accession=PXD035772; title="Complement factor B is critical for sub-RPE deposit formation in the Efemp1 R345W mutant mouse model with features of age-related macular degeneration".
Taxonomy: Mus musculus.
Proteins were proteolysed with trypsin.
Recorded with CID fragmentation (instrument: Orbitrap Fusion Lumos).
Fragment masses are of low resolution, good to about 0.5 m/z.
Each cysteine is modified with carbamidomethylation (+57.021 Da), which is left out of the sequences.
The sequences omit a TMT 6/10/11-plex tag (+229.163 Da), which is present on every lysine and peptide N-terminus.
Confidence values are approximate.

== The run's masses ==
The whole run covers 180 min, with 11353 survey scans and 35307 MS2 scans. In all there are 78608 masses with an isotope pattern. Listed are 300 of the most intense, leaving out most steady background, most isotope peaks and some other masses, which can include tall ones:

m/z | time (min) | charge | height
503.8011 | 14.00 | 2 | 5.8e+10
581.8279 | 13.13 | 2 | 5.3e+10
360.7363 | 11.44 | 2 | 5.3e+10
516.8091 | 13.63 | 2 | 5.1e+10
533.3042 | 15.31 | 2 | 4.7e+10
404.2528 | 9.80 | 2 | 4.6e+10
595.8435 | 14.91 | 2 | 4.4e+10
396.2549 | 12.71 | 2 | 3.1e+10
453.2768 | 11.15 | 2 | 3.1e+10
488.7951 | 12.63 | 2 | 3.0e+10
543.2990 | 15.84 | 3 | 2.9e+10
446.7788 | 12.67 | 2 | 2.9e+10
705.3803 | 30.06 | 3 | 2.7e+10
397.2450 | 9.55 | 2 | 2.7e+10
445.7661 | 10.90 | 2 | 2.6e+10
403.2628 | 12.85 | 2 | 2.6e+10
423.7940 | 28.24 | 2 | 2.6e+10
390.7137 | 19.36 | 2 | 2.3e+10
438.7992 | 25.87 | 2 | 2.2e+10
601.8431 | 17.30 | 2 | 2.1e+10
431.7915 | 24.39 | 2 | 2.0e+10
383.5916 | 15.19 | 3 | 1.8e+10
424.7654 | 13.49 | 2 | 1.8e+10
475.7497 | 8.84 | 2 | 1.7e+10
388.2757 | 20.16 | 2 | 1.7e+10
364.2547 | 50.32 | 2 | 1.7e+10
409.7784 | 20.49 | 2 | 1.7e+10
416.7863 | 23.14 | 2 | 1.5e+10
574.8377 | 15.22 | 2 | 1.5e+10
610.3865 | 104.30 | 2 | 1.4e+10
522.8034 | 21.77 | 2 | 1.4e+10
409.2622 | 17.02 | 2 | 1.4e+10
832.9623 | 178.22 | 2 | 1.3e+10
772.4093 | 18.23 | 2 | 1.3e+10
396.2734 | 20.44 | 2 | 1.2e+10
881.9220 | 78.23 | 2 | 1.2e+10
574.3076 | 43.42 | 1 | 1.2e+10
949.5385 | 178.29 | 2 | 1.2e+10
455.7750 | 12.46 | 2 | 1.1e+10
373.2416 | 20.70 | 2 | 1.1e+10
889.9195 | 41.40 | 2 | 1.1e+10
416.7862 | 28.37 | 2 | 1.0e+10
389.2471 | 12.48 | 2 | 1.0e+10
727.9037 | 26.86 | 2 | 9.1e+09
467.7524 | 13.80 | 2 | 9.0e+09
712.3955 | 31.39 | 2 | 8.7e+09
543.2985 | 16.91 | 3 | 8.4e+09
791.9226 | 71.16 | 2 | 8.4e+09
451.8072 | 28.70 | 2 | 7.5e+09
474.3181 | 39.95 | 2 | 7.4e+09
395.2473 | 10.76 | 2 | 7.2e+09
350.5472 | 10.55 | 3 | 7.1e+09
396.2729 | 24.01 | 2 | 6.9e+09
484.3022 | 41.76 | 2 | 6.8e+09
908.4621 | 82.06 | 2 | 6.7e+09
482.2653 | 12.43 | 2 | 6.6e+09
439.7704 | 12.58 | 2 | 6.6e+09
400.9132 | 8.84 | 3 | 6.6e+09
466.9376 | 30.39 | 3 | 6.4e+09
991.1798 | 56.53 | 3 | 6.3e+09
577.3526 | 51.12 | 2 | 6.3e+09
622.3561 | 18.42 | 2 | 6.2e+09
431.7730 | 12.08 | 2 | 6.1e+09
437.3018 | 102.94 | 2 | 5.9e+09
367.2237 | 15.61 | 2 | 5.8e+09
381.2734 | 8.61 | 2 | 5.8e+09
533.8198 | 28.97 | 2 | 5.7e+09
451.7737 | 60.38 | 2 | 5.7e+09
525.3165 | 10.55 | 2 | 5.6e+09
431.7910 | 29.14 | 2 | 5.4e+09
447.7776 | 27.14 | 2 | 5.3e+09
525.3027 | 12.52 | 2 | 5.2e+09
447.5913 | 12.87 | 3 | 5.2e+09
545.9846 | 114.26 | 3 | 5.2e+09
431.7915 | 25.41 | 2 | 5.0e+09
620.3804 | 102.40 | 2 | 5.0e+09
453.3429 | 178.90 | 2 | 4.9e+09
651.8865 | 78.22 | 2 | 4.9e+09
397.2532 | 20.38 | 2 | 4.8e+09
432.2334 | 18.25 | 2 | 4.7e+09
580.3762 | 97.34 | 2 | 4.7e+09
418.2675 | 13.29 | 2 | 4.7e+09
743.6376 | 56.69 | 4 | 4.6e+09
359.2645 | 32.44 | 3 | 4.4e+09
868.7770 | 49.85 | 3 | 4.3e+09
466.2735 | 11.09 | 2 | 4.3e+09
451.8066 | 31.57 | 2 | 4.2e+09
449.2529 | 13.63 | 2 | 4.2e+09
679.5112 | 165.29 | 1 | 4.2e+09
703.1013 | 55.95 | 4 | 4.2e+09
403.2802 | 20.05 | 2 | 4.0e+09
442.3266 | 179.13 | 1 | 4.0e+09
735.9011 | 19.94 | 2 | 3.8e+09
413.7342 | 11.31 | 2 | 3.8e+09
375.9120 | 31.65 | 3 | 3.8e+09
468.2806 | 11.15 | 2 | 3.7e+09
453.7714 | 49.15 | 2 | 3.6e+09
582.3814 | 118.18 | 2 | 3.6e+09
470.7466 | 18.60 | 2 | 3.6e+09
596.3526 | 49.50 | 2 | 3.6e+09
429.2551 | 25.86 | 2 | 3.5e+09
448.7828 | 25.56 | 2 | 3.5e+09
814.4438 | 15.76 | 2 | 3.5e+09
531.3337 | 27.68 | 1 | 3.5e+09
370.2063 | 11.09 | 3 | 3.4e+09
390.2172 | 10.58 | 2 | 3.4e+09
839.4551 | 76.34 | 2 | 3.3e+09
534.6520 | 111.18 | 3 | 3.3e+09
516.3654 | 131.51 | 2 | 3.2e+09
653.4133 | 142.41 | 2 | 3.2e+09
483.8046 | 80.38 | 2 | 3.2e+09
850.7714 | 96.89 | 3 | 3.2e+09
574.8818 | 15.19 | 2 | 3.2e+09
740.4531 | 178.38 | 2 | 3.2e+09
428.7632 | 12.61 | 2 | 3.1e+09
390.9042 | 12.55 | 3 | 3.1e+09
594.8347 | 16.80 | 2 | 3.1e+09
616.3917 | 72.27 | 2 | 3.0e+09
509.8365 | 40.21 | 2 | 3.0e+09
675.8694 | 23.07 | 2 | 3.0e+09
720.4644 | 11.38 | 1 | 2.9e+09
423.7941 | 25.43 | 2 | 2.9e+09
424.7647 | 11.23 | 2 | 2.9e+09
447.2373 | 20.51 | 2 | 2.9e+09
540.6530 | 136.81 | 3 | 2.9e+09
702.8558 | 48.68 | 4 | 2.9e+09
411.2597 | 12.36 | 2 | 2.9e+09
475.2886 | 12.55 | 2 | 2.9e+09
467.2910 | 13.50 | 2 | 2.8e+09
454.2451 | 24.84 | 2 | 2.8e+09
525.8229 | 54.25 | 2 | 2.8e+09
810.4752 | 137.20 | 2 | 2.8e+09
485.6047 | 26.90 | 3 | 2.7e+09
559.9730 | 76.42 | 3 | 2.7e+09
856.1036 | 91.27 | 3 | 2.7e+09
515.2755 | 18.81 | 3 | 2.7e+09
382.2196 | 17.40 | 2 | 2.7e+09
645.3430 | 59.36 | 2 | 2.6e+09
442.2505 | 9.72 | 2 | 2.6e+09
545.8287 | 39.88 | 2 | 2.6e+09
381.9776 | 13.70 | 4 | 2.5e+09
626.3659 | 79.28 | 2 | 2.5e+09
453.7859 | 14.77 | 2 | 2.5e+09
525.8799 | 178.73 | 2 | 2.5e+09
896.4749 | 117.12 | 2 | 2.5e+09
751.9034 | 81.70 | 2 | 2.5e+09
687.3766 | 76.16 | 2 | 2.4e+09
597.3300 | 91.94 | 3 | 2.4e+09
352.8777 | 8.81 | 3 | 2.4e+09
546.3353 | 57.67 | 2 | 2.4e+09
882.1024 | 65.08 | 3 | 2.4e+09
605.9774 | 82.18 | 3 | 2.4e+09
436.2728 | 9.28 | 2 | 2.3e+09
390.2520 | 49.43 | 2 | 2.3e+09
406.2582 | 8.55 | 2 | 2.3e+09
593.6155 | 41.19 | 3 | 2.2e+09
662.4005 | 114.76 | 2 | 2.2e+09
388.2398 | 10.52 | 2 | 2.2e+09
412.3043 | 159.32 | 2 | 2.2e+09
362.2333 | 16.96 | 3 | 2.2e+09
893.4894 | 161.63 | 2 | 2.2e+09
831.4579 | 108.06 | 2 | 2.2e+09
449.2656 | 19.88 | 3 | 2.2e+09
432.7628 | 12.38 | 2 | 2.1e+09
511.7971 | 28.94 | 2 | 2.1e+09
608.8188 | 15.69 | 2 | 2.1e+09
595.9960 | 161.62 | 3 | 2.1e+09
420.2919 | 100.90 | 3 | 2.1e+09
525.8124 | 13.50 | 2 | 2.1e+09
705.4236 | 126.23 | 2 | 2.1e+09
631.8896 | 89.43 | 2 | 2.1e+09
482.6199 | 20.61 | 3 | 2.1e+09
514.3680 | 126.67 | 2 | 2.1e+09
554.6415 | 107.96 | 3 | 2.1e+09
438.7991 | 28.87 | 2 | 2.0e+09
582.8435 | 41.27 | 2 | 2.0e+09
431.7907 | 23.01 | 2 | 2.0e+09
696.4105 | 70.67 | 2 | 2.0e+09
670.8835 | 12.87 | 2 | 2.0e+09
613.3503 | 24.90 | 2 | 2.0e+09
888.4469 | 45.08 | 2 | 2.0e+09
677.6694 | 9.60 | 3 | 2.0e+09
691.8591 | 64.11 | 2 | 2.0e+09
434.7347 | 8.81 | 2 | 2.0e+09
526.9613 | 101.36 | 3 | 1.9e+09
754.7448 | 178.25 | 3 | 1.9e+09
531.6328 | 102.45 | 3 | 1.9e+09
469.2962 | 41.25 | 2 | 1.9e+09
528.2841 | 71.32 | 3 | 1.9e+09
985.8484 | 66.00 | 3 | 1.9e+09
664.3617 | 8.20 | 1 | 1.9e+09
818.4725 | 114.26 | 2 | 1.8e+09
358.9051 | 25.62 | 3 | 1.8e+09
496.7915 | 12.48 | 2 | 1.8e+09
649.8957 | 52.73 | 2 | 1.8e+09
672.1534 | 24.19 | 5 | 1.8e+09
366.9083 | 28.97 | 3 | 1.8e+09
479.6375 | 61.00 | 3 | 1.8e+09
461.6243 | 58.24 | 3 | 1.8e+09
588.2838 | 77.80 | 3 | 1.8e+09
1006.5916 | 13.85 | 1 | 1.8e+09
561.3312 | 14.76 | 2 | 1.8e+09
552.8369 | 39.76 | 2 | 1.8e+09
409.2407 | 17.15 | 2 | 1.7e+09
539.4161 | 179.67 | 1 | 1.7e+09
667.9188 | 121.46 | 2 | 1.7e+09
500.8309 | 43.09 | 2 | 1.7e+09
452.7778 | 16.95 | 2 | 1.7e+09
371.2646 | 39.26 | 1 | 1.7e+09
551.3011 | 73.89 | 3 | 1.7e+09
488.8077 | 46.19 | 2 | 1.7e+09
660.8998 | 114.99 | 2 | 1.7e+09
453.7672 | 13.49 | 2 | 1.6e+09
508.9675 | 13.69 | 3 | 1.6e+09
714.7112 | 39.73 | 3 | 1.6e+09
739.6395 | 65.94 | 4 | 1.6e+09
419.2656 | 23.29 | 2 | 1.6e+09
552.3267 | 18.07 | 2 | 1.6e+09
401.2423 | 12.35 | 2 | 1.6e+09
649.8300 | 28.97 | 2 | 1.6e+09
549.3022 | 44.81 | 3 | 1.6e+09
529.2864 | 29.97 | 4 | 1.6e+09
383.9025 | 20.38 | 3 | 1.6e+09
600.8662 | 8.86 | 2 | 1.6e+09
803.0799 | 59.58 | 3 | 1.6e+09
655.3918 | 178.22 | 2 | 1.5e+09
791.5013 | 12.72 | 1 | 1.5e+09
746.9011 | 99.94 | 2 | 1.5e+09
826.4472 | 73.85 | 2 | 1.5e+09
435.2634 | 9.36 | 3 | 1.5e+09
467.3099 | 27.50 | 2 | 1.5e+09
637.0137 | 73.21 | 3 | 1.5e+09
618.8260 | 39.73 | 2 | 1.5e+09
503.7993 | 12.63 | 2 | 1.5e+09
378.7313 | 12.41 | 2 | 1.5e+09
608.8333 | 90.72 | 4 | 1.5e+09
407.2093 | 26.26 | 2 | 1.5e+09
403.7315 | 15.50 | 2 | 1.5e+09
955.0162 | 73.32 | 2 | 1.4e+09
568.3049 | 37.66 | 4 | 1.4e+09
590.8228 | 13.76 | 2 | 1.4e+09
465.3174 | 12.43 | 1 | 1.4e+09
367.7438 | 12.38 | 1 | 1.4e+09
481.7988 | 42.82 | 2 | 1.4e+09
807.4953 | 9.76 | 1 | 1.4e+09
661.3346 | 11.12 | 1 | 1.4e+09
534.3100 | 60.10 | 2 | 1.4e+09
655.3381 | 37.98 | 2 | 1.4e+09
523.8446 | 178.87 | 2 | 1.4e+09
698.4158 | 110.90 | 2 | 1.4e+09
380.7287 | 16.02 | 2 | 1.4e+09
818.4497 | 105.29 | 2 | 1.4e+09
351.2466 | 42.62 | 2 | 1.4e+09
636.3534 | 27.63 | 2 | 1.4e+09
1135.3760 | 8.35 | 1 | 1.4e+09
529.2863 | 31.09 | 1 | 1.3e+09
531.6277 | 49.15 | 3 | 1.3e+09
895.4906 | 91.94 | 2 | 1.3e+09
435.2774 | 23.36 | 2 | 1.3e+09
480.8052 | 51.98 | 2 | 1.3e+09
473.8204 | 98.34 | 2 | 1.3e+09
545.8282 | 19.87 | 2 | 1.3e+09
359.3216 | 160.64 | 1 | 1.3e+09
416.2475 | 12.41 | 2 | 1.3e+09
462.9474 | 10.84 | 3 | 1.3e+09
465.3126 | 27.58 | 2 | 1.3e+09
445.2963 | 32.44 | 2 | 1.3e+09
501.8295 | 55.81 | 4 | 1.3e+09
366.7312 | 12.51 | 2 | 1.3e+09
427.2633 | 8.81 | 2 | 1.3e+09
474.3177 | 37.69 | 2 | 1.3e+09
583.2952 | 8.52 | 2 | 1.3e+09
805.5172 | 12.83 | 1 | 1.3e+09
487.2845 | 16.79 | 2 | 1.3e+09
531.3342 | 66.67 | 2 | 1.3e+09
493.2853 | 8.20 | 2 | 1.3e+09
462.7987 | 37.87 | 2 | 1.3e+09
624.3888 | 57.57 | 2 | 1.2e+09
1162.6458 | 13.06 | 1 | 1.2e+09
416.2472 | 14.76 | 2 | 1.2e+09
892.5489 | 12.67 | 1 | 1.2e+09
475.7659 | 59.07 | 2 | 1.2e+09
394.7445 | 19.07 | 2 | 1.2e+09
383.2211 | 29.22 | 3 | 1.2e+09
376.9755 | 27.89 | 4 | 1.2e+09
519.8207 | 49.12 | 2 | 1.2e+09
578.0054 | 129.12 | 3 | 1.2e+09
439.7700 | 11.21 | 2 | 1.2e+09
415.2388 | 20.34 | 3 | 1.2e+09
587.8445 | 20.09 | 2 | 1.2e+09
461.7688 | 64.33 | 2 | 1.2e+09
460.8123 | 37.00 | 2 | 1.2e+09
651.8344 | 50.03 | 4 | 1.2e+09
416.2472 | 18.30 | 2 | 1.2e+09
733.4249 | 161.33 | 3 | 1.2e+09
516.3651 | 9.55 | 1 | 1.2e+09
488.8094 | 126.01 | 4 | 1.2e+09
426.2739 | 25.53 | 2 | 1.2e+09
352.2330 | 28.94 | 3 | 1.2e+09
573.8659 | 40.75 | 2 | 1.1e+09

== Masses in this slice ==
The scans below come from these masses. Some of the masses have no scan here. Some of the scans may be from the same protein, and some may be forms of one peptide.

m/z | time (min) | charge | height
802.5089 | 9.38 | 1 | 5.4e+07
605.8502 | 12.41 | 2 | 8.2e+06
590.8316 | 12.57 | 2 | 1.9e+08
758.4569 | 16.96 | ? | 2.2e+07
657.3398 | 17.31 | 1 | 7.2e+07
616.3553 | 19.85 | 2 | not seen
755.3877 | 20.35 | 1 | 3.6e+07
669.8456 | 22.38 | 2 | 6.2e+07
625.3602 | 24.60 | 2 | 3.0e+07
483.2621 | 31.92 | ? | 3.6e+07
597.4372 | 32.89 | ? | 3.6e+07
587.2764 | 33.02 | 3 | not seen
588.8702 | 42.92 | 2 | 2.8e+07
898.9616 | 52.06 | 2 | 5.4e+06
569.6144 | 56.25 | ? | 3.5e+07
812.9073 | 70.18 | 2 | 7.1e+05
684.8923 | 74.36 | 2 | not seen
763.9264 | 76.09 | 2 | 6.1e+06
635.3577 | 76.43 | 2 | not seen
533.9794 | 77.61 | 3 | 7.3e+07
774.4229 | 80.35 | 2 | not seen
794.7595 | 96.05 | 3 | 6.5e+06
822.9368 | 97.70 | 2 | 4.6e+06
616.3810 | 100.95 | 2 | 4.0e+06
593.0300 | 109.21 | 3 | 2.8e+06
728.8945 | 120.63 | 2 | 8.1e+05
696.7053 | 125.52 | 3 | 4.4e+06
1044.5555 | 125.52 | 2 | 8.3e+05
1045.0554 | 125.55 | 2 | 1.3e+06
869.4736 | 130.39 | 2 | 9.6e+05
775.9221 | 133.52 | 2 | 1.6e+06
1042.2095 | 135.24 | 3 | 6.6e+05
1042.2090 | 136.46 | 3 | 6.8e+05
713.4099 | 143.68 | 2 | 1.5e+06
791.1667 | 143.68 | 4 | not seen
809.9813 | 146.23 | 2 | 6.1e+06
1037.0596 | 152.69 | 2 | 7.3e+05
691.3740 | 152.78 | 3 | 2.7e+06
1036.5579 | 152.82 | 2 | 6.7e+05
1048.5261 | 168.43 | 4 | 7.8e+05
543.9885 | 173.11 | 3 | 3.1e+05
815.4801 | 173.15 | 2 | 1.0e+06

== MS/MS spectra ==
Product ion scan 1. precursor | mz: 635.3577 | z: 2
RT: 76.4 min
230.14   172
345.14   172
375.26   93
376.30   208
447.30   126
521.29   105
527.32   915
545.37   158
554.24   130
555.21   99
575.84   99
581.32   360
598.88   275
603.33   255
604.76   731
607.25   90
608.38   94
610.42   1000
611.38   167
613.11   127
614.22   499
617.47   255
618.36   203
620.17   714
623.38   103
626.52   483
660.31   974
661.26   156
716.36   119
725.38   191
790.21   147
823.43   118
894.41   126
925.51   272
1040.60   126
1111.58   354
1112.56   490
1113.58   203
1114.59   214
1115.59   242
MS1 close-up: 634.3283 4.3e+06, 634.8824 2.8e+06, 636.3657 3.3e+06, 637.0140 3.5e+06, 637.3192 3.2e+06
Best hit: N[Deamidated]SLDYAK
Confidence: secure, 99%
Protein: Ras-specific guanine nucleotide-releasing factor 1 (Rasgrf1, P27671)
Ions assigned:
b1: 345.14
y1: 376.30
y2: 447.30
b3-H2O: 527.32
b3: 545.37
y3: 610.42
y3 isotope: 611.38
prec-H2O²⁺: 626.52
b4: 660.31
b4 isotope: 661.26
y4: 725.38
b5: 823.43
b6: 894.41
y6: 925.51

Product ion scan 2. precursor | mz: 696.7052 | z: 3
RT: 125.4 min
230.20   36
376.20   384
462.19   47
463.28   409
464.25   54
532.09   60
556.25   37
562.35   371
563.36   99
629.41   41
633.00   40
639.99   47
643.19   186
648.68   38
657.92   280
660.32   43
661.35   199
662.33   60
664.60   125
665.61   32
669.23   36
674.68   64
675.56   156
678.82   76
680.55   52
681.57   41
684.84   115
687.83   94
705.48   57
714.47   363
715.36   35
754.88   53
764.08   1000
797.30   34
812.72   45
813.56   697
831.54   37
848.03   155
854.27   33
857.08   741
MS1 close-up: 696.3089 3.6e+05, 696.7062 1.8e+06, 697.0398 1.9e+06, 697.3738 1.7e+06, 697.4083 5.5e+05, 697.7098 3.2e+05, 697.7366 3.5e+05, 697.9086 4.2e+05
Best hit: ADFSGM[Oxidation]SSTQGLVVSK
Confidence: probable, 90%
Protein: Squamous cell carcinoma antigen 2 (Scca2, Q9Z2G2)
Ions assigned:
y1: 376.20
y2: 463.28
y2 isotope: 464.25
b9-H2O²⁺: 556.25
y3: 562.35
b10²⁺: 629.41
b11²⁺: 657.92
y4: 661.35
y4 isotope: 662.33
b12²⁺: 714.47
b13²⁺: 764.08
b14²⁺: 813.56
y6: 831.54
b15-H2O²⁺: 848.03
b6: 854.27
b15²⁺: 857.08

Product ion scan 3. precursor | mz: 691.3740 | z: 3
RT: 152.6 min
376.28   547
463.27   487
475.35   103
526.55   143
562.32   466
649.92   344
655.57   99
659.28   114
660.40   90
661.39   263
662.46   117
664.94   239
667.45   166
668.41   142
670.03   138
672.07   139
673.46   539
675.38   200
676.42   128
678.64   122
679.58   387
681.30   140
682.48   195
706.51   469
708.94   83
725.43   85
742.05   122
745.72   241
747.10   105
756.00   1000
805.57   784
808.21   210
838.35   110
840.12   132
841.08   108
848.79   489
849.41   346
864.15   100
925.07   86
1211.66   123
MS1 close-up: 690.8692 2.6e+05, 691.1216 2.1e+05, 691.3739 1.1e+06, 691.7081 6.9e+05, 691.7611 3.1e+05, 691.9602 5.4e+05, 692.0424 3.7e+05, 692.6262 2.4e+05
Compared with scan 2, this peptide measures about 15.99 Da lighter. Recurring here: scan 2's y1, y2, y3 and y4. Moved by the same mass, divided by the ion's charge: scan 2's b6 to 838.35, b11²⁺ to 649.92, b12²⁺ to 706.51, b13²⁺ to 756.00, b14²⁺ to 805.57.
Best hit: ADFSGMSSTQGLVVSK
Confidence: probable, 90%
Protein: Squamous cell carcinoma antigen 2 (Scca2, Q9Z2G2)
Ions assigned:
y1: 376.28
y2: 463.27
y3: 562.32
b11²⁺: 649.92
y4: 661.39
y4 isotope: 662.46
b12²⁺: 706.51
b13²⁺: 756.00
b14²⁺: 805.57
b6: 838.35
b15-H2O²⁺: 840.12
b15²⁺: 848.79

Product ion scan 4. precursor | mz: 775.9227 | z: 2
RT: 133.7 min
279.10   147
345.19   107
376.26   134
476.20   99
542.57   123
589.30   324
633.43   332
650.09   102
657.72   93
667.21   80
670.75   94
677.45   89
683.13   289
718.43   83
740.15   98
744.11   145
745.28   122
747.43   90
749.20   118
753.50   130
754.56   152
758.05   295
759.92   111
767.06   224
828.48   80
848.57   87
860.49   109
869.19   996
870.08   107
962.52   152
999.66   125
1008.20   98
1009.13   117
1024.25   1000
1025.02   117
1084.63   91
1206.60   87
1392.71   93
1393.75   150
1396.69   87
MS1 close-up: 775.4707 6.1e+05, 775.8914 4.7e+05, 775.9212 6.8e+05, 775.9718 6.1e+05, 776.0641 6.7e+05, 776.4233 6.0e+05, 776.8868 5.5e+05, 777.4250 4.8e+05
Best hit: DMINTANWK
Confidence: probable, 90%
Protein: Desmocollin-3 (Dsc3, P55850)
Ions assigned:
b1: 345.19
y1: 376.26
b2: 476.20
b3: 589.30
y4: 747.43
prec-H2O²⁺: 767.06
y5: 848.57
y6: 962.52
y8: 1206.60

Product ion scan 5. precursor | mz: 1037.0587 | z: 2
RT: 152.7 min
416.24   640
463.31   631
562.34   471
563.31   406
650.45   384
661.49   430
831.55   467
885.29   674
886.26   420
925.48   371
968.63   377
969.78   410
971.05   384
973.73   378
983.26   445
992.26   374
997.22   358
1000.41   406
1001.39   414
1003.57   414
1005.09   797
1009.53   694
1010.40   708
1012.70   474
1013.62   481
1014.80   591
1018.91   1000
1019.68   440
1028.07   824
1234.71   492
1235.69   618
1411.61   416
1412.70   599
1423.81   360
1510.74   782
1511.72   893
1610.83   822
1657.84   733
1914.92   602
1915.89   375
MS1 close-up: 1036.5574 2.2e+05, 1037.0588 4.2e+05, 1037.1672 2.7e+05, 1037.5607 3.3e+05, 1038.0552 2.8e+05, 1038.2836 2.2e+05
Best hit: ADFSGMSSTQGLVVSK at M+1
Confidence: secure, 98%
Protein: Squamous cell carcinoma antigen 2 (Scca2, Q9Z2G2)
Ions assigned:
b2: 416.24
y2: 463.31
y3: 562.34
b4: 650.45
y4: 661.49
y6: 831.55
b7: 925.48
y10: 1234.71
b12: 1411.61
b13: 1510.74
b13 isotope: 1511.72

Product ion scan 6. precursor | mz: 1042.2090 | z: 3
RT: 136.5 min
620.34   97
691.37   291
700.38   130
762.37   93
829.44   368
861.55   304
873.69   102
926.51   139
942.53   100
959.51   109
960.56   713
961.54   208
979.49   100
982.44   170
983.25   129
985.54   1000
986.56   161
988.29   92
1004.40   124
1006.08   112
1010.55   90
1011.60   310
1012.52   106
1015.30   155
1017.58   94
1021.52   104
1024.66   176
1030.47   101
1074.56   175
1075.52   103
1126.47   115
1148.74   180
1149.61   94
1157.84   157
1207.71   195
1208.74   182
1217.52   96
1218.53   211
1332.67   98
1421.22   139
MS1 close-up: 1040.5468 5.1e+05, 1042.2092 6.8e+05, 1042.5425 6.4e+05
Best hit: LQTQEPLPAGSEQLANGSNPTAAEDK
Confidence: probable, 90%
Protein: Retinal-specific phospholipid-transporting ATPase ABCA4 (Abca4, O35600)
Ions assigned:
y3: 620.34
y4: 691.37
b4: 700.38
y5: 762.37
b5: 829.44
b14²⁺: 861.55
b6: 926.51
y7-H2O: 942.53
y17²⁺: 959.51
y7: 960.56
y7 isotope: 961.54
b17²⁺: 982.44
a7: 1011.60
b7-H2O: 1021.52
y8: 1074.56
y8 isotope: 1075.52
y21²⁺: 1148.74
b9: 1207.71
b9 isotope: 1208.74
b22²⁺: 1217.52
y10: 1218.53
y11: 1332.67

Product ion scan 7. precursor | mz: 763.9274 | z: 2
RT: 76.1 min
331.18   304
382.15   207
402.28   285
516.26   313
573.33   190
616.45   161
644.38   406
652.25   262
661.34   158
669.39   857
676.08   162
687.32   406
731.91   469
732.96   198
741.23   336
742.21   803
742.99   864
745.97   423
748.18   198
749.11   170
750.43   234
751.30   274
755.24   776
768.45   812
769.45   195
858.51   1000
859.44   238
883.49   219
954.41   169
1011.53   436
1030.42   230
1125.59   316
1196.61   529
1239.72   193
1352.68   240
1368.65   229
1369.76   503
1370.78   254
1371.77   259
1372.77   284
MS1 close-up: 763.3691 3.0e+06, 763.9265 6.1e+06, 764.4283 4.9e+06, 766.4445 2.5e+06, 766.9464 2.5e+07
Best hit: TANGADVPQGVIR
Confidence: secure, 99%
Protein: Rho GTPase-activating protein 18 (Arhgap18, Q8K0Q5)
Ions assigned:
b1: 331.18
b2: 402.28
b3: 516.26
b4: 573.33
a5: 616.45
b5: 644.38
y6: 669.39
y7-H2O: 750.43
prec-H2O²⁺: 755.24
y7: 768.45
y7 isotope: 769.45
b7: 858.51
b7 isotope: 859.44
y8: 883.49
y9: 954.41
y10: 1011.53
y11: 1125.59
y12: 1196.61
b11: 1239.72
b12: 1352.68

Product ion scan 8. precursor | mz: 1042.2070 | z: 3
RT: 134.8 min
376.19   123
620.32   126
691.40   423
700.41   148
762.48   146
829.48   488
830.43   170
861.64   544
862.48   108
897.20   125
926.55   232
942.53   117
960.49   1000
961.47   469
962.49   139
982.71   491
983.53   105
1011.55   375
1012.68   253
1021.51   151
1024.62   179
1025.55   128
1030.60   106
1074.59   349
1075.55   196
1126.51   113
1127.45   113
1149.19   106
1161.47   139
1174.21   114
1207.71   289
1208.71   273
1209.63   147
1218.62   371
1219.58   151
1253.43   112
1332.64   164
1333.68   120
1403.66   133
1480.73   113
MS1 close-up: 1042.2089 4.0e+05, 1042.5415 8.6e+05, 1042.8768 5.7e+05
Same precursor as scan 6, but 2 min earlier. Shared peaks include that scan's b17²⁺, y3, y4, y5, y7, y8, y10 and y11.
Best hit: LQTQEPLPAGSEQLANGSNPTAAEDK
Confidence: secure, 99%
Protein: Retinal-specific phospholipid-transporting ATPase ABCA4 (Abca4, O35600)
Ions assigned:
y1: 376.19
y3: 620.32
y4: 691.40
b4: 700.41
y5: 762.48
b5: 829.48
b5 isotope: 830.43
b14²⁺: 861.64
b15²⁺: 897.20
b6: 926.55
y7-H2O: 942.53
y7: 960.49
y7 isotope: 961.47
b17²⁺: 982.71
b7-H2O: 1021.51
y8: 1074.59
y8 isotope: 1075.55
y9: 1161.47
b9: 1207.71
b9 isotope: 1208.71
y10: 1218.62
y10 isotope: 1219.58
b23²⁺: 1253.43
y11: 1332.64
y11 isotope: 1333.68
y12: 1403.66
b12: 1480.73

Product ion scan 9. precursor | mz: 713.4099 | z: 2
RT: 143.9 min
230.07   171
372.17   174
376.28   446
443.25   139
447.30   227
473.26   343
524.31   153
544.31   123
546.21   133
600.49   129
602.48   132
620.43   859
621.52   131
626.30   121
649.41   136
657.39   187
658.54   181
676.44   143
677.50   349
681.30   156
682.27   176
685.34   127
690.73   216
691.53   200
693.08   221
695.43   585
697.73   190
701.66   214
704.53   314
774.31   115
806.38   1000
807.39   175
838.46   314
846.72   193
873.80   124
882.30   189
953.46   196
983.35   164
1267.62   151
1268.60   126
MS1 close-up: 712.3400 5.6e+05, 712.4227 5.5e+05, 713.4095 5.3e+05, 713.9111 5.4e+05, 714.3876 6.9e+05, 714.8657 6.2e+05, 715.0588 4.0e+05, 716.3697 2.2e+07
Best hit: AAATFDFPK
Confidence: secure, 99%
Protein: Deoxyribonuclease-1-like 1 (Dnase1l1, Q9D7J6)
Ions assigned:
b2: 372.17
y1: 376.28
b3: 443.25
y2: 473.26
b4: 544.31
y3: 620.43
y3 isotope: 621.52
prec-H2O²⁺: 704.53
b6: 806.38
b6 isotope: 807.39
y5: 882.30
b7: 953.46

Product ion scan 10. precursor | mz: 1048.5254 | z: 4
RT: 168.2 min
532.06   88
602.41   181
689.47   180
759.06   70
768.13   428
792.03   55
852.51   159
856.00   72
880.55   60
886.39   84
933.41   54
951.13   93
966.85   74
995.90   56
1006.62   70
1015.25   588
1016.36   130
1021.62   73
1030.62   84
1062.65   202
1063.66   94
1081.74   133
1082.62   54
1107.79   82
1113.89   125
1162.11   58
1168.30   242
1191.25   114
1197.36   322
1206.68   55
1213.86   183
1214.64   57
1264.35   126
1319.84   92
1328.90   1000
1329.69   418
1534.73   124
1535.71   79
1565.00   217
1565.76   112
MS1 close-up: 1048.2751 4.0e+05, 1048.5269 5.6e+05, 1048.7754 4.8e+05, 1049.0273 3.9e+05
Best hit: no confident match

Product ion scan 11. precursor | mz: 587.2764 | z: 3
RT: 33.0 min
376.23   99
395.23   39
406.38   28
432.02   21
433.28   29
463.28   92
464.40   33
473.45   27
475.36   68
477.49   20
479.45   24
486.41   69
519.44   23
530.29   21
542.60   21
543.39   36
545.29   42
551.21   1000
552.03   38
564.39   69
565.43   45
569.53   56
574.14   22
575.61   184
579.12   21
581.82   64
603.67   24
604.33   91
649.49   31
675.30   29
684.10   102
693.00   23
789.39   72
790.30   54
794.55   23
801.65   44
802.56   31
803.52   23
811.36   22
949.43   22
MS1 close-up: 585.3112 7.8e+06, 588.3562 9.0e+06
Best hit: GGCEGVCSCTSK
Confidence: probable, 90%
Protein: Retinal-specific phospholipid-transporting ATPase ABCA4 (Abca4, O35600)
Ions assigned:
y1: 376.23
y2: 463.28
y2 isotope: 464.40
b11-H2O²⁺: 684.10
b6: 789.39
y5: 811.36
b7: 949.43

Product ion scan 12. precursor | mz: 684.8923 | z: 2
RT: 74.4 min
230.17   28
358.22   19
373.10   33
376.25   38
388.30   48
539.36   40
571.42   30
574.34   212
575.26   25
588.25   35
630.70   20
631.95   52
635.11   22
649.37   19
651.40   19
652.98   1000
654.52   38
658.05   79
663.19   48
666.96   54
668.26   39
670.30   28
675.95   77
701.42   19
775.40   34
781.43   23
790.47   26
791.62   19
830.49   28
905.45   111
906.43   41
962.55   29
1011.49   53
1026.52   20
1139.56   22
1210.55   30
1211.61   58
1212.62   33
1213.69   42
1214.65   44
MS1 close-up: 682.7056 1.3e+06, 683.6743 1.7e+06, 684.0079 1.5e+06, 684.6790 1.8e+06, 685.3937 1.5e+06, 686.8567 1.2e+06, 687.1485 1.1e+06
Best hit: QTELEYK
Confidence: probable, 90%
Protein: Protein prune homolog 2 (Prune2, Q52KR3)
Ions assigned:
y1: 376.25
y2: 539.36
b3: 588.25
y3: 668.26
prec-H2O²⁺: 675.95
b4: 701.42
y4: 781.43
b5: 830.49
y6: 1011.49

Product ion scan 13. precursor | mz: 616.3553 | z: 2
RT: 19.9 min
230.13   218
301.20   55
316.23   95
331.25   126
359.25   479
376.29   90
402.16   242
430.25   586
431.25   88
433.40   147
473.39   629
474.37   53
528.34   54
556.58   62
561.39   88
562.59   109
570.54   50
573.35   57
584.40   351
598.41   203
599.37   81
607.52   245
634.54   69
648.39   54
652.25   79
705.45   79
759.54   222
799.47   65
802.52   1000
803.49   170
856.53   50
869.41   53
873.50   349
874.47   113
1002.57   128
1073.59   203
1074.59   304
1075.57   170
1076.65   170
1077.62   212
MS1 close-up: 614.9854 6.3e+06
Best hit: EAPGSQGK
Confidence: secure, 99%
Protein: Uroplakin-3b-like protein 1 (Upk3bl1, Q9D701)
Ions assigned:
a1: 331.25
b1: 359.25
y1: 376.29
a2 or y6²⁺: 402.16
b2: 430.25
b2 isotope: 431.25
y2: 433.40
y3: 561.39
b4: 584.40
prec-H2O²⁺: 607.52
y4: 648.39
y5: 705.45
b6: 799.47
y6: 802.52
y6 isotope: 803.49
y7: 873.50
y7 isotope: 874.47

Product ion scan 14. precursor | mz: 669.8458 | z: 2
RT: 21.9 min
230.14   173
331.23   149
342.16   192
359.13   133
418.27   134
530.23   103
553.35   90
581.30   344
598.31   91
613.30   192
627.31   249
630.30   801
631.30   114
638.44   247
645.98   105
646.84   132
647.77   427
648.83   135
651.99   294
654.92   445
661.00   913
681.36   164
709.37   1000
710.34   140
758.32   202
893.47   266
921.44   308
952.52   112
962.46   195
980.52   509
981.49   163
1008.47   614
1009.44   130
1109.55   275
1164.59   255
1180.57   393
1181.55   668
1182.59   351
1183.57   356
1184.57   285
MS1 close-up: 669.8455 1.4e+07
Best hit: TSYQPSSPSR
Confidence: secure, 99%
Protein: Tripartite motif-containing protein 29 (Trim29, Q8R2Q0)
Ions assigned:
b1: 331.23
y3-NH3: 342.16
y3: 359.13
b2: 418.27
a3: 553.35
b3: 581.30
y6-NH3: 613.30
y6: 630.30
y6 isotope: 631.30
prec-H2O²⁺: 661.00
a4: 681.36
b4: 709.37
b4 isotope: 710.34
y7: 758.32
b6: 893.47
y8: 921.44
a7: 952.52
b7-H2O: 962.46
b7: 980.52
b7 isotope: 981.49
y9: 1008.47
y9 isotope: 1009.44
b9: 1164.59

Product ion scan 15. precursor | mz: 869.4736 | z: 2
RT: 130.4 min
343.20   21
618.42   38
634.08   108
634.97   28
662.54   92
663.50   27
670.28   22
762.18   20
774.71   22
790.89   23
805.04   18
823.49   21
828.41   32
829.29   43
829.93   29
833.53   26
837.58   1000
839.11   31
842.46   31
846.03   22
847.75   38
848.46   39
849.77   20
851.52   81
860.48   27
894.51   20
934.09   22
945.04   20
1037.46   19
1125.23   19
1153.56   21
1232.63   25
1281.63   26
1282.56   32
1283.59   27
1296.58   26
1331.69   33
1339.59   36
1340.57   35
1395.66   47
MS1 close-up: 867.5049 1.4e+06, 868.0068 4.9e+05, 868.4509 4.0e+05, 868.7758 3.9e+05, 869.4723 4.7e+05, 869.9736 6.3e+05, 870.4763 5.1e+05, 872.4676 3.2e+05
Best hit: IVGTTAYM[Oxidation]APEALR
Confidence: probable, 90%
Protein: Interleukin-1 receptor-associated kinase 4 (Irak4, Q8R4K2)
Ions assigned:
b1: 343.20
prec-H2O²⁺: 860.48
y9: 1037.46
b9: 1153.56
b10-H2O: 1232.63
y12: 1296.58
y13: 1395.66

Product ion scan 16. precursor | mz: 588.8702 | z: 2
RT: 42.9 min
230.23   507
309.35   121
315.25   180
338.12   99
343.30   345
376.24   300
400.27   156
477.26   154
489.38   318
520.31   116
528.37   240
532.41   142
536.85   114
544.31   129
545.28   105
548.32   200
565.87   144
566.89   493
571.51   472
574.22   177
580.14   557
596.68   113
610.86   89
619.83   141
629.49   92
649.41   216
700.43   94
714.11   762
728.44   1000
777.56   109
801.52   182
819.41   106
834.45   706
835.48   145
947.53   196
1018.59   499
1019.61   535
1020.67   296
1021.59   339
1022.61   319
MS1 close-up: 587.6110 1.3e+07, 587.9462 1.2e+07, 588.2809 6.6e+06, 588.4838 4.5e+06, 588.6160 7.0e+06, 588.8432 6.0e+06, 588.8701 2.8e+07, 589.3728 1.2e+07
Best hit: IGQTATK
Confidence: secure, 99%
Protein: Protein kinase C epsilon type (Prkce, P16054)
Ions assigned:
a1: 315.25
b1: 343.30
y1: 376.24
b2: 400.27
y2: 477.26
b3: 528.37
y3: 548.32
prec-H2O²⁺: 580.14
b4: 629.49
y4: 649.41
b5: 700.43
y5: 777.56
b6: 801.52
y6: 834.45
y6 isotope: 835.48

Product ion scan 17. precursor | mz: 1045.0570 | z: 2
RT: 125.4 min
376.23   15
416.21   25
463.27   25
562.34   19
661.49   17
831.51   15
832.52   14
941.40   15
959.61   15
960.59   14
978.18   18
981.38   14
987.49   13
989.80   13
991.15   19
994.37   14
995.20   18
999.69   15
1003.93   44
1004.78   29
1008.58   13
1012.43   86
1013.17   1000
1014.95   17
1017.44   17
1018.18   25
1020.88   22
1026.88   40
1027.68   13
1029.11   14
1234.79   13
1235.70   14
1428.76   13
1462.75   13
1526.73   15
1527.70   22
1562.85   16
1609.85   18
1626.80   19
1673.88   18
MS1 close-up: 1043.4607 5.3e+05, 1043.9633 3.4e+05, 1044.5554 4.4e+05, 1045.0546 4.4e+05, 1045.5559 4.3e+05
Best hit: ADFSGM[Oxidation]SSTQGLVVSK at M+1
Confidence: favoured, 70%
Other candidates: ADFSGM[Oxidation]SSTQ[Deamidated]GLVVSK (outside chance, 20%)
Deamidation and a 13C precursor both add about 1 Da.
Protein: Squamous cell carcinoma antigen 2 (Scca2, Q9Z2G2)
Ions assigned, taking the likeliest candidate:
y1: 376.23
b2: 416.21
y2: 463.27
y3: 562.34
y6: 831.51
y7: 959.61
b13: 1526.73

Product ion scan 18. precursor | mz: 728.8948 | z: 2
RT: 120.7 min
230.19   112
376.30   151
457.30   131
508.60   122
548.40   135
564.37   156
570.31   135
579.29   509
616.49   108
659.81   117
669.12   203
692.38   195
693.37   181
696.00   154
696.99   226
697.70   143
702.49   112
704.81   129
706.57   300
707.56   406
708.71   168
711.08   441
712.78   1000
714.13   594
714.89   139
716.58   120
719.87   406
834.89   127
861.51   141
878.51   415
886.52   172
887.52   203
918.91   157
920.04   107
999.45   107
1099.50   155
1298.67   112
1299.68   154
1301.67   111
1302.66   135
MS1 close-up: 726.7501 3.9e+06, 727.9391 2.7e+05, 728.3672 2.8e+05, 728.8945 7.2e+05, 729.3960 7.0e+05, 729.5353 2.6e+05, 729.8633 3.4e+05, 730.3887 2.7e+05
Best hit: SFDQWTSK
Confidence: probable, 95%
Protein: 2-5A-dependent ribonuclease (Rnasel, Q05921)
Ions assigned:
y1: 376.30
y3: 564.37
b3: 579.29
b4: 707.56
b4 isotope: 708.71
prec-H2O²⁺: 719.87
y5-NH3: 861.51
y5: 878.51

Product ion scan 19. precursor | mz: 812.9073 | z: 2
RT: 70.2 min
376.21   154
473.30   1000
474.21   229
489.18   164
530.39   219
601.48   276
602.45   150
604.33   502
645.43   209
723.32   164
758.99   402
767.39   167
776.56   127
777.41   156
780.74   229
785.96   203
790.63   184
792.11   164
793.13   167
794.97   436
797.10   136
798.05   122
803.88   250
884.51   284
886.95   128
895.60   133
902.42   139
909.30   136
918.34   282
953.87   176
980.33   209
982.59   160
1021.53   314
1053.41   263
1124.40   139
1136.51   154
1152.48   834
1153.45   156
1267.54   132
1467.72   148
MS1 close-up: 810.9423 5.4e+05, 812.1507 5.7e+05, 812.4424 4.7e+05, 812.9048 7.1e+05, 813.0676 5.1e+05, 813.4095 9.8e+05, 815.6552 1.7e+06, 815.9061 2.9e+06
Best hit: GSDDGCTMVPK
Confidence: secure, 98%
Protein: Sphingomyelin phosphodiesterase 2 (Smpd2, O70572)
Ions assigned:
y1: 376.21
y2: 473.30
y2 isotope: 474.21
b3: 489.18
b4: 604.33
prec-H2O²⁺: 803.88
y7: 1021.53
b8: 1053.41
y8: 1136.51
b9: 1152.48
b9 isotope: 1153.45

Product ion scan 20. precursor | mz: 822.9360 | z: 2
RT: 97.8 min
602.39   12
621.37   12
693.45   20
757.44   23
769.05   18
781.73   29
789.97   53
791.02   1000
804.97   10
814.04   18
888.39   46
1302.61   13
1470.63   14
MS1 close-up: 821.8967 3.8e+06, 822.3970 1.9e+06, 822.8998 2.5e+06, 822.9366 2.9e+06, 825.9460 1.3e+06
Best hit: LGSAGGTDFSM[Oxidation]K
Confidence: uncertain, 60%
Protein: Protein unc-45 homolog A (Unc45a, Q99KD5), if the peptide is right
Ions assigned:
y4: 757.44
b8: 888.39

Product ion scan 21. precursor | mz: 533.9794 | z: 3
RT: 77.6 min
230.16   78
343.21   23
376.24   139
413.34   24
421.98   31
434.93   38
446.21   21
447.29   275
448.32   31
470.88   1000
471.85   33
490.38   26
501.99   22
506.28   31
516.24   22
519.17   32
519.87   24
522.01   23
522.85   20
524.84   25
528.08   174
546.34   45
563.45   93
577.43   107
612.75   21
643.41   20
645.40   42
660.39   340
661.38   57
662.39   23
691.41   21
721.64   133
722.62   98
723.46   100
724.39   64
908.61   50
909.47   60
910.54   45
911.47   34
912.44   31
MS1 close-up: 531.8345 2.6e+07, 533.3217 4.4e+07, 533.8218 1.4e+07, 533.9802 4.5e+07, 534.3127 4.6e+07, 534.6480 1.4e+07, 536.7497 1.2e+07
Best hit: RYIYDNVAK
Confidence: secure, 99%
Protein: Reticulocalbin-1 (Rcn1, Q05186)
Ions assigned:
y1: 376.24
b4²⁺: 413.34
y2: 447.29
y2 isotope: 448.32
b5²⁺: 470.88
y3: 546.34
b7²⁺: 577.43
b3-NH3: 645.40
y4: 660.39
y4 isotope: 661.38

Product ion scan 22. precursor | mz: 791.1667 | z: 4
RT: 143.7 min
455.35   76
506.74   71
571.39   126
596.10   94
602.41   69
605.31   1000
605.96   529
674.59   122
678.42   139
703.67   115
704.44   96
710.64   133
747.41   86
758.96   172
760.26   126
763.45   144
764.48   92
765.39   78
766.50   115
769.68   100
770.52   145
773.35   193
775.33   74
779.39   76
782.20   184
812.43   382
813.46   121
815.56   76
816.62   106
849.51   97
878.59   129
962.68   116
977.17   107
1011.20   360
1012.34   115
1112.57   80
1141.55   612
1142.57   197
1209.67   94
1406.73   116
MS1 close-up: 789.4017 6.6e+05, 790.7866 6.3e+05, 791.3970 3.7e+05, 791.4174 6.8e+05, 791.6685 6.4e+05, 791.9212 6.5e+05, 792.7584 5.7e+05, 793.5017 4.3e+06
Best hit: EQPPPAYEPPAPAPAPLPPPSAPSVQSSR
Confidence: probable, 90%
Protein: Secretory carrier-associated membrane protein (Scamp3, Q3UXS0)
Ions assigned:
b7²⁺: 506.74
b8²⁺: 571.39
y12²⁺: 605.31
y14²⁺: 710.64
y7: 760.26
b6: 849.51
y18²⁺: 878.59
y20²⁺: 962.68
b17²⁺: 977.17
y21²⁺: 1011.20
y11: 1112.57
b8: 1141.55
b8 isotope: 1142.57
y12: 1209.67
b11: 1406.73

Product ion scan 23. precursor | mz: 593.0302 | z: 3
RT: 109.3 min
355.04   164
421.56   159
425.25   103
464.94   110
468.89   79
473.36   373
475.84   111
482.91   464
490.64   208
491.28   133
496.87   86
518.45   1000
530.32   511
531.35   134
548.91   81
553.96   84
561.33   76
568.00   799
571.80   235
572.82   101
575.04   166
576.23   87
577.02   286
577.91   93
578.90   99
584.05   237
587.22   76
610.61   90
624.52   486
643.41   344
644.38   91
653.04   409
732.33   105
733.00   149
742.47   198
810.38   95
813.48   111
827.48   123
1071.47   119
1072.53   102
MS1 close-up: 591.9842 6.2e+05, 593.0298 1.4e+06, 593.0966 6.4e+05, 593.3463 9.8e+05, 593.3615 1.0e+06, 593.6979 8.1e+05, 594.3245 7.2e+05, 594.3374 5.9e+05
Best hit: QLEQVHAVIGPK
Confidence: secure, 98%
Protein: Protein prune homolog 2 (Prune2, Q52KR3)
Ions assigned:
y2: 473.36
y7²⁺: 475.84
b6²⁺: 482.91
b7²⁺: 518.45
y3: 530.32
y3 isotope: 531.35
b8²⁺: 568.00
prec-H2O³⁺: 587.22
b9²⁺: 624.52
y4: 643.41
y4 isotope: 644.38
b10²⁺: 653.04
y5: 742.47
b5-NH3: 810.38
y6: 813.48
b5: 827.48

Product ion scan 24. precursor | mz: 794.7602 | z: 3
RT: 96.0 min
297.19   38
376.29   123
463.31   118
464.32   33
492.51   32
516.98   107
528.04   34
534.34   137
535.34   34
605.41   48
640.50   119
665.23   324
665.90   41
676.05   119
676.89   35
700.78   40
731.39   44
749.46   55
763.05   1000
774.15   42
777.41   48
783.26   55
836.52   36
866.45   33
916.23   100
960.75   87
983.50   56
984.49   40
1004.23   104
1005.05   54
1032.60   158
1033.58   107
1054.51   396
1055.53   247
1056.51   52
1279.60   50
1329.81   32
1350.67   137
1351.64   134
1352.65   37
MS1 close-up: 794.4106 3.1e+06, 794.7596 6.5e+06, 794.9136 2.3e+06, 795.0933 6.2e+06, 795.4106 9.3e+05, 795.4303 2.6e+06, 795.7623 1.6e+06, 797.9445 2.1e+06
Best hit: EPLGNDGAAPGAAPVSGSAASK
Confidence: probable, 90%
Protein: Vacuolar protein sorting-associated protein 11 homolog (Vps11, Q91W86)
Ions assigned:
y1: 376.29
y2: 463.31
y2 isotope: 464.32
y9²⁺: 516.98
y3: 534.34
y3 isotope: 535.34
y4: 605.41
b12²⁺: 640.50
y13²⁺: 665.23
b13²⁺: 676.05
y6-H2O: 731.39
y6: 749.46
b15²⁺: 774.15
y7: 836.52
b19-H2O²⁺: 916.23
b20²⁺: 960.75
b8: 983.50
b8 isotope: 984.49
b21²⁺: 1004.23
y9: 1032.60
y9 isotope: 1033.58
b9: 1054.51
b9 isotope: 1055.53
b12: 1279.60
b13: 1350.67
b13 isotope: 1351.64

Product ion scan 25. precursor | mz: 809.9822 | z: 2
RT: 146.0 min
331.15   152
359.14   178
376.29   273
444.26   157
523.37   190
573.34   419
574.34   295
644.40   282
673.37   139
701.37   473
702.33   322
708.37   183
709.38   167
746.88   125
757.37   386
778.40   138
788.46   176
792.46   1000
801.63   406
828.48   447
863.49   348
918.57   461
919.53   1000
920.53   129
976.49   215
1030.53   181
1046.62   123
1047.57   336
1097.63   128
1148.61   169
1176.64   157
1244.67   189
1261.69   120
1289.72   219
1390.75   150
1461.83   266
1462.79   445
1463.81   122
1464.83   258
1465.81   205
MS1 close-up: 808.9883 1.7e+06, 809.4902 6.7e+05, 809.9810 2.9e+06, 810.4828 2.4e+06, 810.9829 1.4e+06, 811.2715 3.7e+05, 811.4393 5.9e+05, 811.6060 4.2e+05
Best hit: TLEQPLGQFK
Confidence: secure, 99%
Protein: Uroplakin-3b-like protein 1 (Upk3bl1, Q9D701)
Ions assigned:
b1: 331.15
y1: 376.29
b2: 444.26
y2: 523.37
b3: 573.34
a4: 673.37
b4: 701.37
y4: 708.37
y6: 918.57
y7: 1046.62

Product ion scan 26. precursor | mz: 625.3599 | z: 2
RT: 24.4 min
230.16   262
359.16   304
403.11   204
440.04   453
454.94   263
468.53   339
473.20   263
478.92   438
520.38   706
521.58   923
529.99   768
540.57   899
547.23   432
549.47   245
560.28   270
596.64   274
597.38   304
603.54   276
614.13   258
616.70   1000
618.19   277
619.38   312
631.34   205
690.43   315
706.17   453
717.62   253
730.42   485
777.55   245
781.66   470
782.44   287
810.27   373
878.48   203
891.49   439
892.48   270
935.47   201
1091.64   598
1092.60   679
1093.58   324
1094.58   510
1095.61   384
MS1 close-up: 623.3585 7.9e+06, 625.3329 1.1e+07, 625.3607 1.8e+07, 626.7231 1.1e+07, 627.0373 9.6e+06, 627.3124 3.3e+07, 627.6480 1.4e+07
Best hit: ENSAVGSK
Confidence: secure, 99%
Protein: Desmocollin-3 (Dsc3, P55850)
Ions assigned:
b1: 359.16
b2: 473.20
y3: 520.38
b3: 560.28
prec-H2O²⁺: 616.70
y4: 619.38
b4: 631.34
y5: 690.43
b5: 730.42
y6: 777.55
y7: 891.49
y7 isotope: 892.48

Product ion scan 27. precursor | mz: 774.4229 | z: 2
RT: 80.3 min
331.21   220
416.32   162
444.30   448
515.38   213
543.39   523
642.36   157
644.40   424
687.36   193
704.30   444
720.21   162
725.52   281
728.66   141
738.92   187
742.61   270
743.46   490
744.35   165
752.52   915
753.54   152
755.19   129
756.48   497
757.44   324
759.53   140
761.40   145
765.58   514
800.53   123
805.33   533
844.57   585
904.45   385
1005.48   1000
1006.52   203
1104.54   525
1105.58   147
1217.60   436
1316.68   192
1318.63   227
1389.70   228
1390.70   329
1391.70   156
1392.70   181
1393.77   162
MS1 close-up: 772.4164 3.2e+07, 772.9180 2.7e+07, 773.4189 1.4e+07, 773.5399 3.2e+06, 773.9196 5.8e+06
Best hit: TLVTVTPQGSCR
Confidence: secure, 99%
Protein: Cartilage intermediate layer protein 2 (Cilp2, D3Z7H8)
Ions assigned:
b1: 331.21
a2: 416.32
b2: 444.30
a3: 515.38
b3: 543.39
b4: 644.40
y6-NH3: 687.36
y6: 704.30
b5-H2O: 725.52
b5: 743.46
b5 isotope: 744.35
prec-H2O²⁺: 765.58
y7: 805.33
b6: 844.57
y8: 904.45
y9: 1005.48
y9 isotope: 1006.52
y10: 1104.54
y10 isotope: 1105.58
y11: 1217.60

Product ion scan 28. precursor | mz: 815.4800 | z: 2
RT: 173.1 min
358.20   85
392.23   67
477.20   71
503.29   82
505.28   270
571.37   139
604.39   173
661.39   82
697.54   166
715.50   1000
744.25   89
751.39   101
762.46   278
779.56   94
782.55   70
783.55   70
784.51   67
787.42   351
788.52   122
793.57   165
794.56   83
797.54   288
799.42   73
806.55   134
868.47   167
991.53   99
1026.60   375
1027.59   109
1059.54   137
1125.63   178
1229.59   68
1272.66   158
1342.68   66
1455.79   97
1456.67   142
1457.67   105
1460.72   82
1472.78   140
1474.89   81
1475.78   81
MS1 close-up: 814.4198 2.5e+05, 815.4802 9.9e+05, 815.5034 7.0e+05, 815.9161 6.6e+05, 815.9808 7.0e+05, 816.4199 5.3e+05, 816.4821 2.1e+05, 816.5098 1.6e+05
Best hit: GAFVGTPAEVALIR
Confidence: secure, 99%
Protein: Mitochondrial 2-oxoglutarate/malate carrier protein (Slc25a11, Q9CR62)
Ions assigned:
b2: 358.20
a3: 477.20
b3: 505.28
y5: 571.37
b4: 604.39
b5: 661.39
b6: 762.46
prec-H2O²⁺: 806.55
y8: 868.47
y10: 1026.60
y10 isotope: 1027.59
b9: 1059.54
y11: 1125.63
b11: 1229.59
y12: 1272.66
b12: 1342.68
b13: 1455.79

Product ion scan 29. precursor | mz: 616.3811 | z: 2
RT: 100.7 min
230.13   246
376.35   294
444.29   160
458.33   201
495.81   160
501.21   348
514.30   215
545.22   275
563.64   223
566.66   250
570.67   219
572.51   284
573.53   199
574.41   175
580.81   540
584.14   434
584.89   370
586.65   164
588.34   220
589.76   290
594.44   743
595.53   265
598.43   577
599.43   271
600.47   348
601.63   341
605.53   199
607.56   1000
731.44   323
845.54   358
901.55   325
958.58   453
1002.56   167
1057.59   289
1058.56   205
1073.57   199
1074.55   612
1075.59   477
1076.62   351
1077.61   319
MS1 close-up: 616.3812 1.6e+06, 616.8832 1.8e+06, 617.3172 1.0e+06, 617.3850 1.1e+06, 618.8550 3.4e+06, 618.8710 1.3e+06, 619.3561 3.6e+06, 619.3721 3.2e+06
Best hit: TGIVSTGLVR
Confidence: secure, 99%
Protein: H-2 class II histocompatibility antigen, I-A beta chain (H2-Eb1, P18468) (or a close relative)
Ions assigned:
y4: 444.29
b3: 501.21
y5: 545.22
a4: 572.51
b4: 600.47
prec-H2O²⁺: 607.56
y7: 731.44
b7: 845.54
y9: 901.55
b8: 958.58
b9: 1057.59
b9 isotope: 1058.56

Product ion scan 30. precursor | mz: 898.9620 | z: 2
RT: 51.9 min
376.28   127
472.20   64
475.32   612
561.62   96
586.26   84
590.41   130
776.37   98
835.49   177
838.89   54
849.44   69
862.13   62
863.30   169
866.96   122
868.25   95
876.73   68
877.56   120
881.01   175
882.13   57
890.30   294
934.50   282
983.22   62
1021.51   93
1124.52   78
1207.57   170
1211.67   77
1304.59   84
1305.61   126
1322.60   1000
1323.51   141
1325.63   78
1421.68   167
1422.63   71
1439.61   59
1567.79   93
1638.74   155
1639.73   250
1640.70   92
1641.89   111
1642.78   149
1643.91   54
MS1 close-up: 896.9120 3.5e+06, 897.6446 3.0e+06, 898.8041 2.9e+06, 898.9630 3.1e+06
Best hit: NQNSW[Trp->Kynurenin]GTGEDVK
Confidence: probable, 90%
Protein: Lamin-B1 (Lmnb1, P14733)
Ions assigned:
y1: 376.28
b2: 472.20
y2: 475.32
b3: 586.26
y3: 590.41
y5: 776.37
a5: 835.49
b5: 863.30
y6: 877.56
prec-H2O²⁺: 890.30
y7: 934.50
b7: 1021.51
y8: 1124.52
b9: 1207.57
y9: 1211.67
b10-H2O: 1304.59
b10-NH3: 1305.61
b10: 1322.60
b10 isotope: 1323.51
y10: 1325.63
b11: 1421.68
b11 isotope: 1422.63

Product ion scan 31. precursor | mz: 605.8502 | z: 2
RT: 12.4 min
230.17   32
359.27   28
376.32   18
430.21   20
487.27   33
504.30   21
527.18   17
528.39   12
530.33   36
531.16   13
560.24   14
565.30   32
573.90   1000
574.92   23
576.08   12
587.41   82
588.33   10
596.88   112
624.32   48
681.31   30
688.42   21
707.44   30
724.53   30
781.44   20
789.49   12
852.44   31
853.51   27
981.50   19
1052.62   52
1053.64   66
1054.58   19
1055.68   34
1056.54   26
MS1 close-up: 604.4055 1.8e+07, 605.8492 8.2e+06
Best hit: EAGHGPGK
Confidence: secure, 99%
Protein: Calcium-transporting ATPase (Atp2b3, Q0VF55)
Ions assigned:
y1: 376.32
b2: 430.21
b3: 487.27
y3: 530.33
y3 isotope: 531.16
y4: 587.41
y4 isotope: 588.33
prec-H2O²⁺: 596.88
b4: 624.32
b5: 681.31
y5-NH3: 707.44
y5: 724.53
y6: 781.44
y7: 852.44

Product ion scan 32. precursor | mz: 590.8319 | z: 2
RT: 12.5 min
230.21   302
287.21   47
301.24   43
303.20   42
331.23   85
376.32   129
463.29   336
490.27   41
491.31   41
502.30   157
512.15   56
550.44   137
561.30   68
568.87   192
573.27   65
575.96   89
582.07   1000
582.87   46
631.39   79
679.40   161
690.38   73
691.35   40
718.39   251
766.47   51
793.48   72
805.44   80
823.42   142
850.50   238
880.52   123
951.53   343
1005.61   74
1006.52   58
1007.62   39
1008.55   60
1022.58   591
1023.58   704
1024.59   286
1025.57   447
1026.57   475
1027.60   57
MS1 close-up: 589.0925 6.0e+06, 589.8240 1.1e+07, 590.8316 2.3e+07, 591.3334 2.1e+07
Best hit: ANSESSK
Confidence: probable, 85%
Other candidates: TGNSESK (outside chance, 10%)
Another sequence also explains some of the peaks.
Protein: Wings apart-like protein homolog (Wapl, Q65Z40)
Ions assigned, taking the likeliest candidate:
b1: 301.24
y4-H2O²⁺: 331.23
y1: 376.32
y2: 463.29
b3: 502.30
y3: 550.44
prec-H2O²⁺: 582.07
b4: 631.39
y4: 679.40
a5: 690.38
b5: 718.39
y5: 766.47
b6: 805.44
y6: 880.52

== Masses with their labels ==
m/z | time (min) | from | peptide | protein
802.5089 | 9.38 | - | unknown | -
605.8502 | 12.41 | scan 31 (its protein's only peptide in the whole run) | EAGHGPGK | Atp2b3 (rests on one peptide)
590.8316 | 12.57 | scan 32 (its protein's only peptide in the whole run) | ANSESSK | Wapl (rests on one peptide)
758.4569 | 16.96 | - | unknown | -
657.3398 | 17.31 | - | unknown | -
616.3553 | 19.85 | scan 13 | EAPGSQGK | Upk3bl1
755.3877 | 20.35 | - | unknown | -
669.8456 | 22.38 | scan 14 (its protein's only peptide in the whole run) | TSYQPSSPSR | Trim29 (rests on one peptide)
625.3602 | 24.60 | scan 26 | ENSAVGSK | Dsc3
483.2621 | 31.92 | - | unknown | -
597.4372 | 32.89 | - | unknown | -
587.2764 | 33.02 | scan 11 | GGCEGVCSCTSK | Abca4
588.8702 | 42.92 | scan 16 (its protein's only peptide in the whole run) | IGQTATK | Prkce (rests on one peptide)
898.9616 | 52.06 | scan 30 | NQNSW[Trp->Kynurenin]GTGEDVK | Lmnb1
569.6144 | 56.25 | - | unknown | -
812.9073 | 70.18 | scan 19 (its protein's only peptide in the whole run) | GSDDGCTMVPK | Smpd2 (rests on one peptide)
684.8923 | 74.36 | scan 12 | QTELEYK | Prune2
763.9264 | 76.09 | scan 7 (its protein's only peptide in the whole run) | TANGADVPQGVIR | Arhgap18 (rests on one peptide)
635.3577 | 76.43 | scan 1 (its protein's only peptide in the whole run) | N[Deamidated]SLDYAK | Rasgrf1 (rests on one peptide)
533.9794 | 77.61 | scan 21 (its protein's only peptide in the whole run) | RYIYDNVAK | Rcn1 (rests on one peptide)
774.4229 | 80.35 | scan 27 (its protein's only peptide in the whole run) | TLVTVTPQGSCR | Cilp2 (rests on one peptide)
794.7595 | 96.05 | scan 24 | EPLGNDGAAPGAAPVSGSAASK | Vps11
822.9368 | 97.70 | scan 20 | LGSAGGTDFSM[Oxidation]K (uncertain) | Unc45a, if the peptide is right
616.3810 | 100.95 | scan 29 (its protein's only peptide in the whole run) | TGIVSTGLVR | H2-Eb1 (or a close relative) (rests on one peptide)
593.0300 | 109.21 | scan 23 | QLEQVHAVIGPK | Prune2
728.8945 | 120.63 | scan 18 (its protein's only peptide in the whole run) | SFDQWTSK | Rnasel (rests on one peptide)
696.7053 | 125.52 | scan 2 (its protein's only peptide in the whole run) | ADFSGM[Oxidation]SSTQGLVVSK | Scca2 (rests on one peptide)
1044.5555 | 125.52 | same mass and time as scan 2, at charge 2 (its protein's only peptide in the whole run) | ADFSGM[Oxidation]SSTQGLVVSK | Scca2 (rests on one peptide)
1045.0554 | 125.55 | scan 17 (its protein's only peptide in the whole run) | ADFSGM[Oxidation]SSTQGLVVSK at M+1 (uncertain) | Scca2 (rests on one peptide)
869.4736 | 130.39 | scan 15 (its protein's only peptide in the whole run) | IVGTTAYM[Oxidation]APEALR | Irak4 (rests on one peptide)
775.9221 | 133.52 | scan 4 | DMINTANWK | Dsc3
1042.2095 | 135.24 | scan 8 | LQTQEPLPAGSEQLANGSNPTAAEDK | Abca4
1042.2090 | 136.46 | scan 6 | LQTQEPLPAGSEQLANGSNPTAAEDK | Abca4
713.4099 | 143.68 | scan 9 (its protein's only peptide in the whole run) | AAATFDFPK | Dnase1l1 (rests on one peptide)
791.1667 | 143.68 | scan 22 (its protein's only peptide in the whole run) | EQPPPAYEPPAPAPAPLPPPSAPSVQSSR | Scamp3 (rests on one peptide)
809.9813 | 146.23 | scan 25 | TLEQPLGQFK | Upk3bl1
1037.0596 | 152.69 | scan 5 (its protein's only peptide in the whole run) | ADFSGMSSTQGLVVSK at M+1 | Scca2 (rests on one peptide)
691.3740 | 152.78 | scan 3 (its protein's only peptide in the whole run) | ADFSGMSSTQGLVVSK | Scca2 (rests on one peptide)
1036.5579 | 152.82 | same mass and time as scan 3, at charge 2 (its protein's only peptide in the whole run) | ADFSGMSSTQGLVVSK | Scca2 (rests on one peptide)
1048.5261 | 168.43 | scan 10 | unknown | -
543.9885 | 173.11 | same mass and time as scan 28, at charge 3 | GAFVGTPAEVALIR | Slc25a11
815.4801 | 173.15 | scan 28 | GAFVGTPAEVALIR | Slc25a11

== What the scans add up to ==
- Scans 4 and 26: 2 peptides of Desmocollin-3 (Dsc3, P55850). These scans cover residues 382-390 and 483-490 of its 896 residues.
- Scans 6, 8 and 11: 2 peptides of Retinal-specific phospholipid-transporting ATPase ABCA4 (Abca4, O35600). These scans cover residues 1171-1182 and 2279-2304 of its 2310 residues.
- Scans 12 and 23: 2 peptides of Protein prune homolog 2 (Prune2, Q52KR3). These scans cover residues 17-28 and 2507-2513 of its 3084 residues.
- Scans 13 and 25: 2 peptides of Uroplakin-3b-like protein 1 (Upk3bl1, Q9D701). These scans cover residues 51-60 and 183-190 of its 249 residues.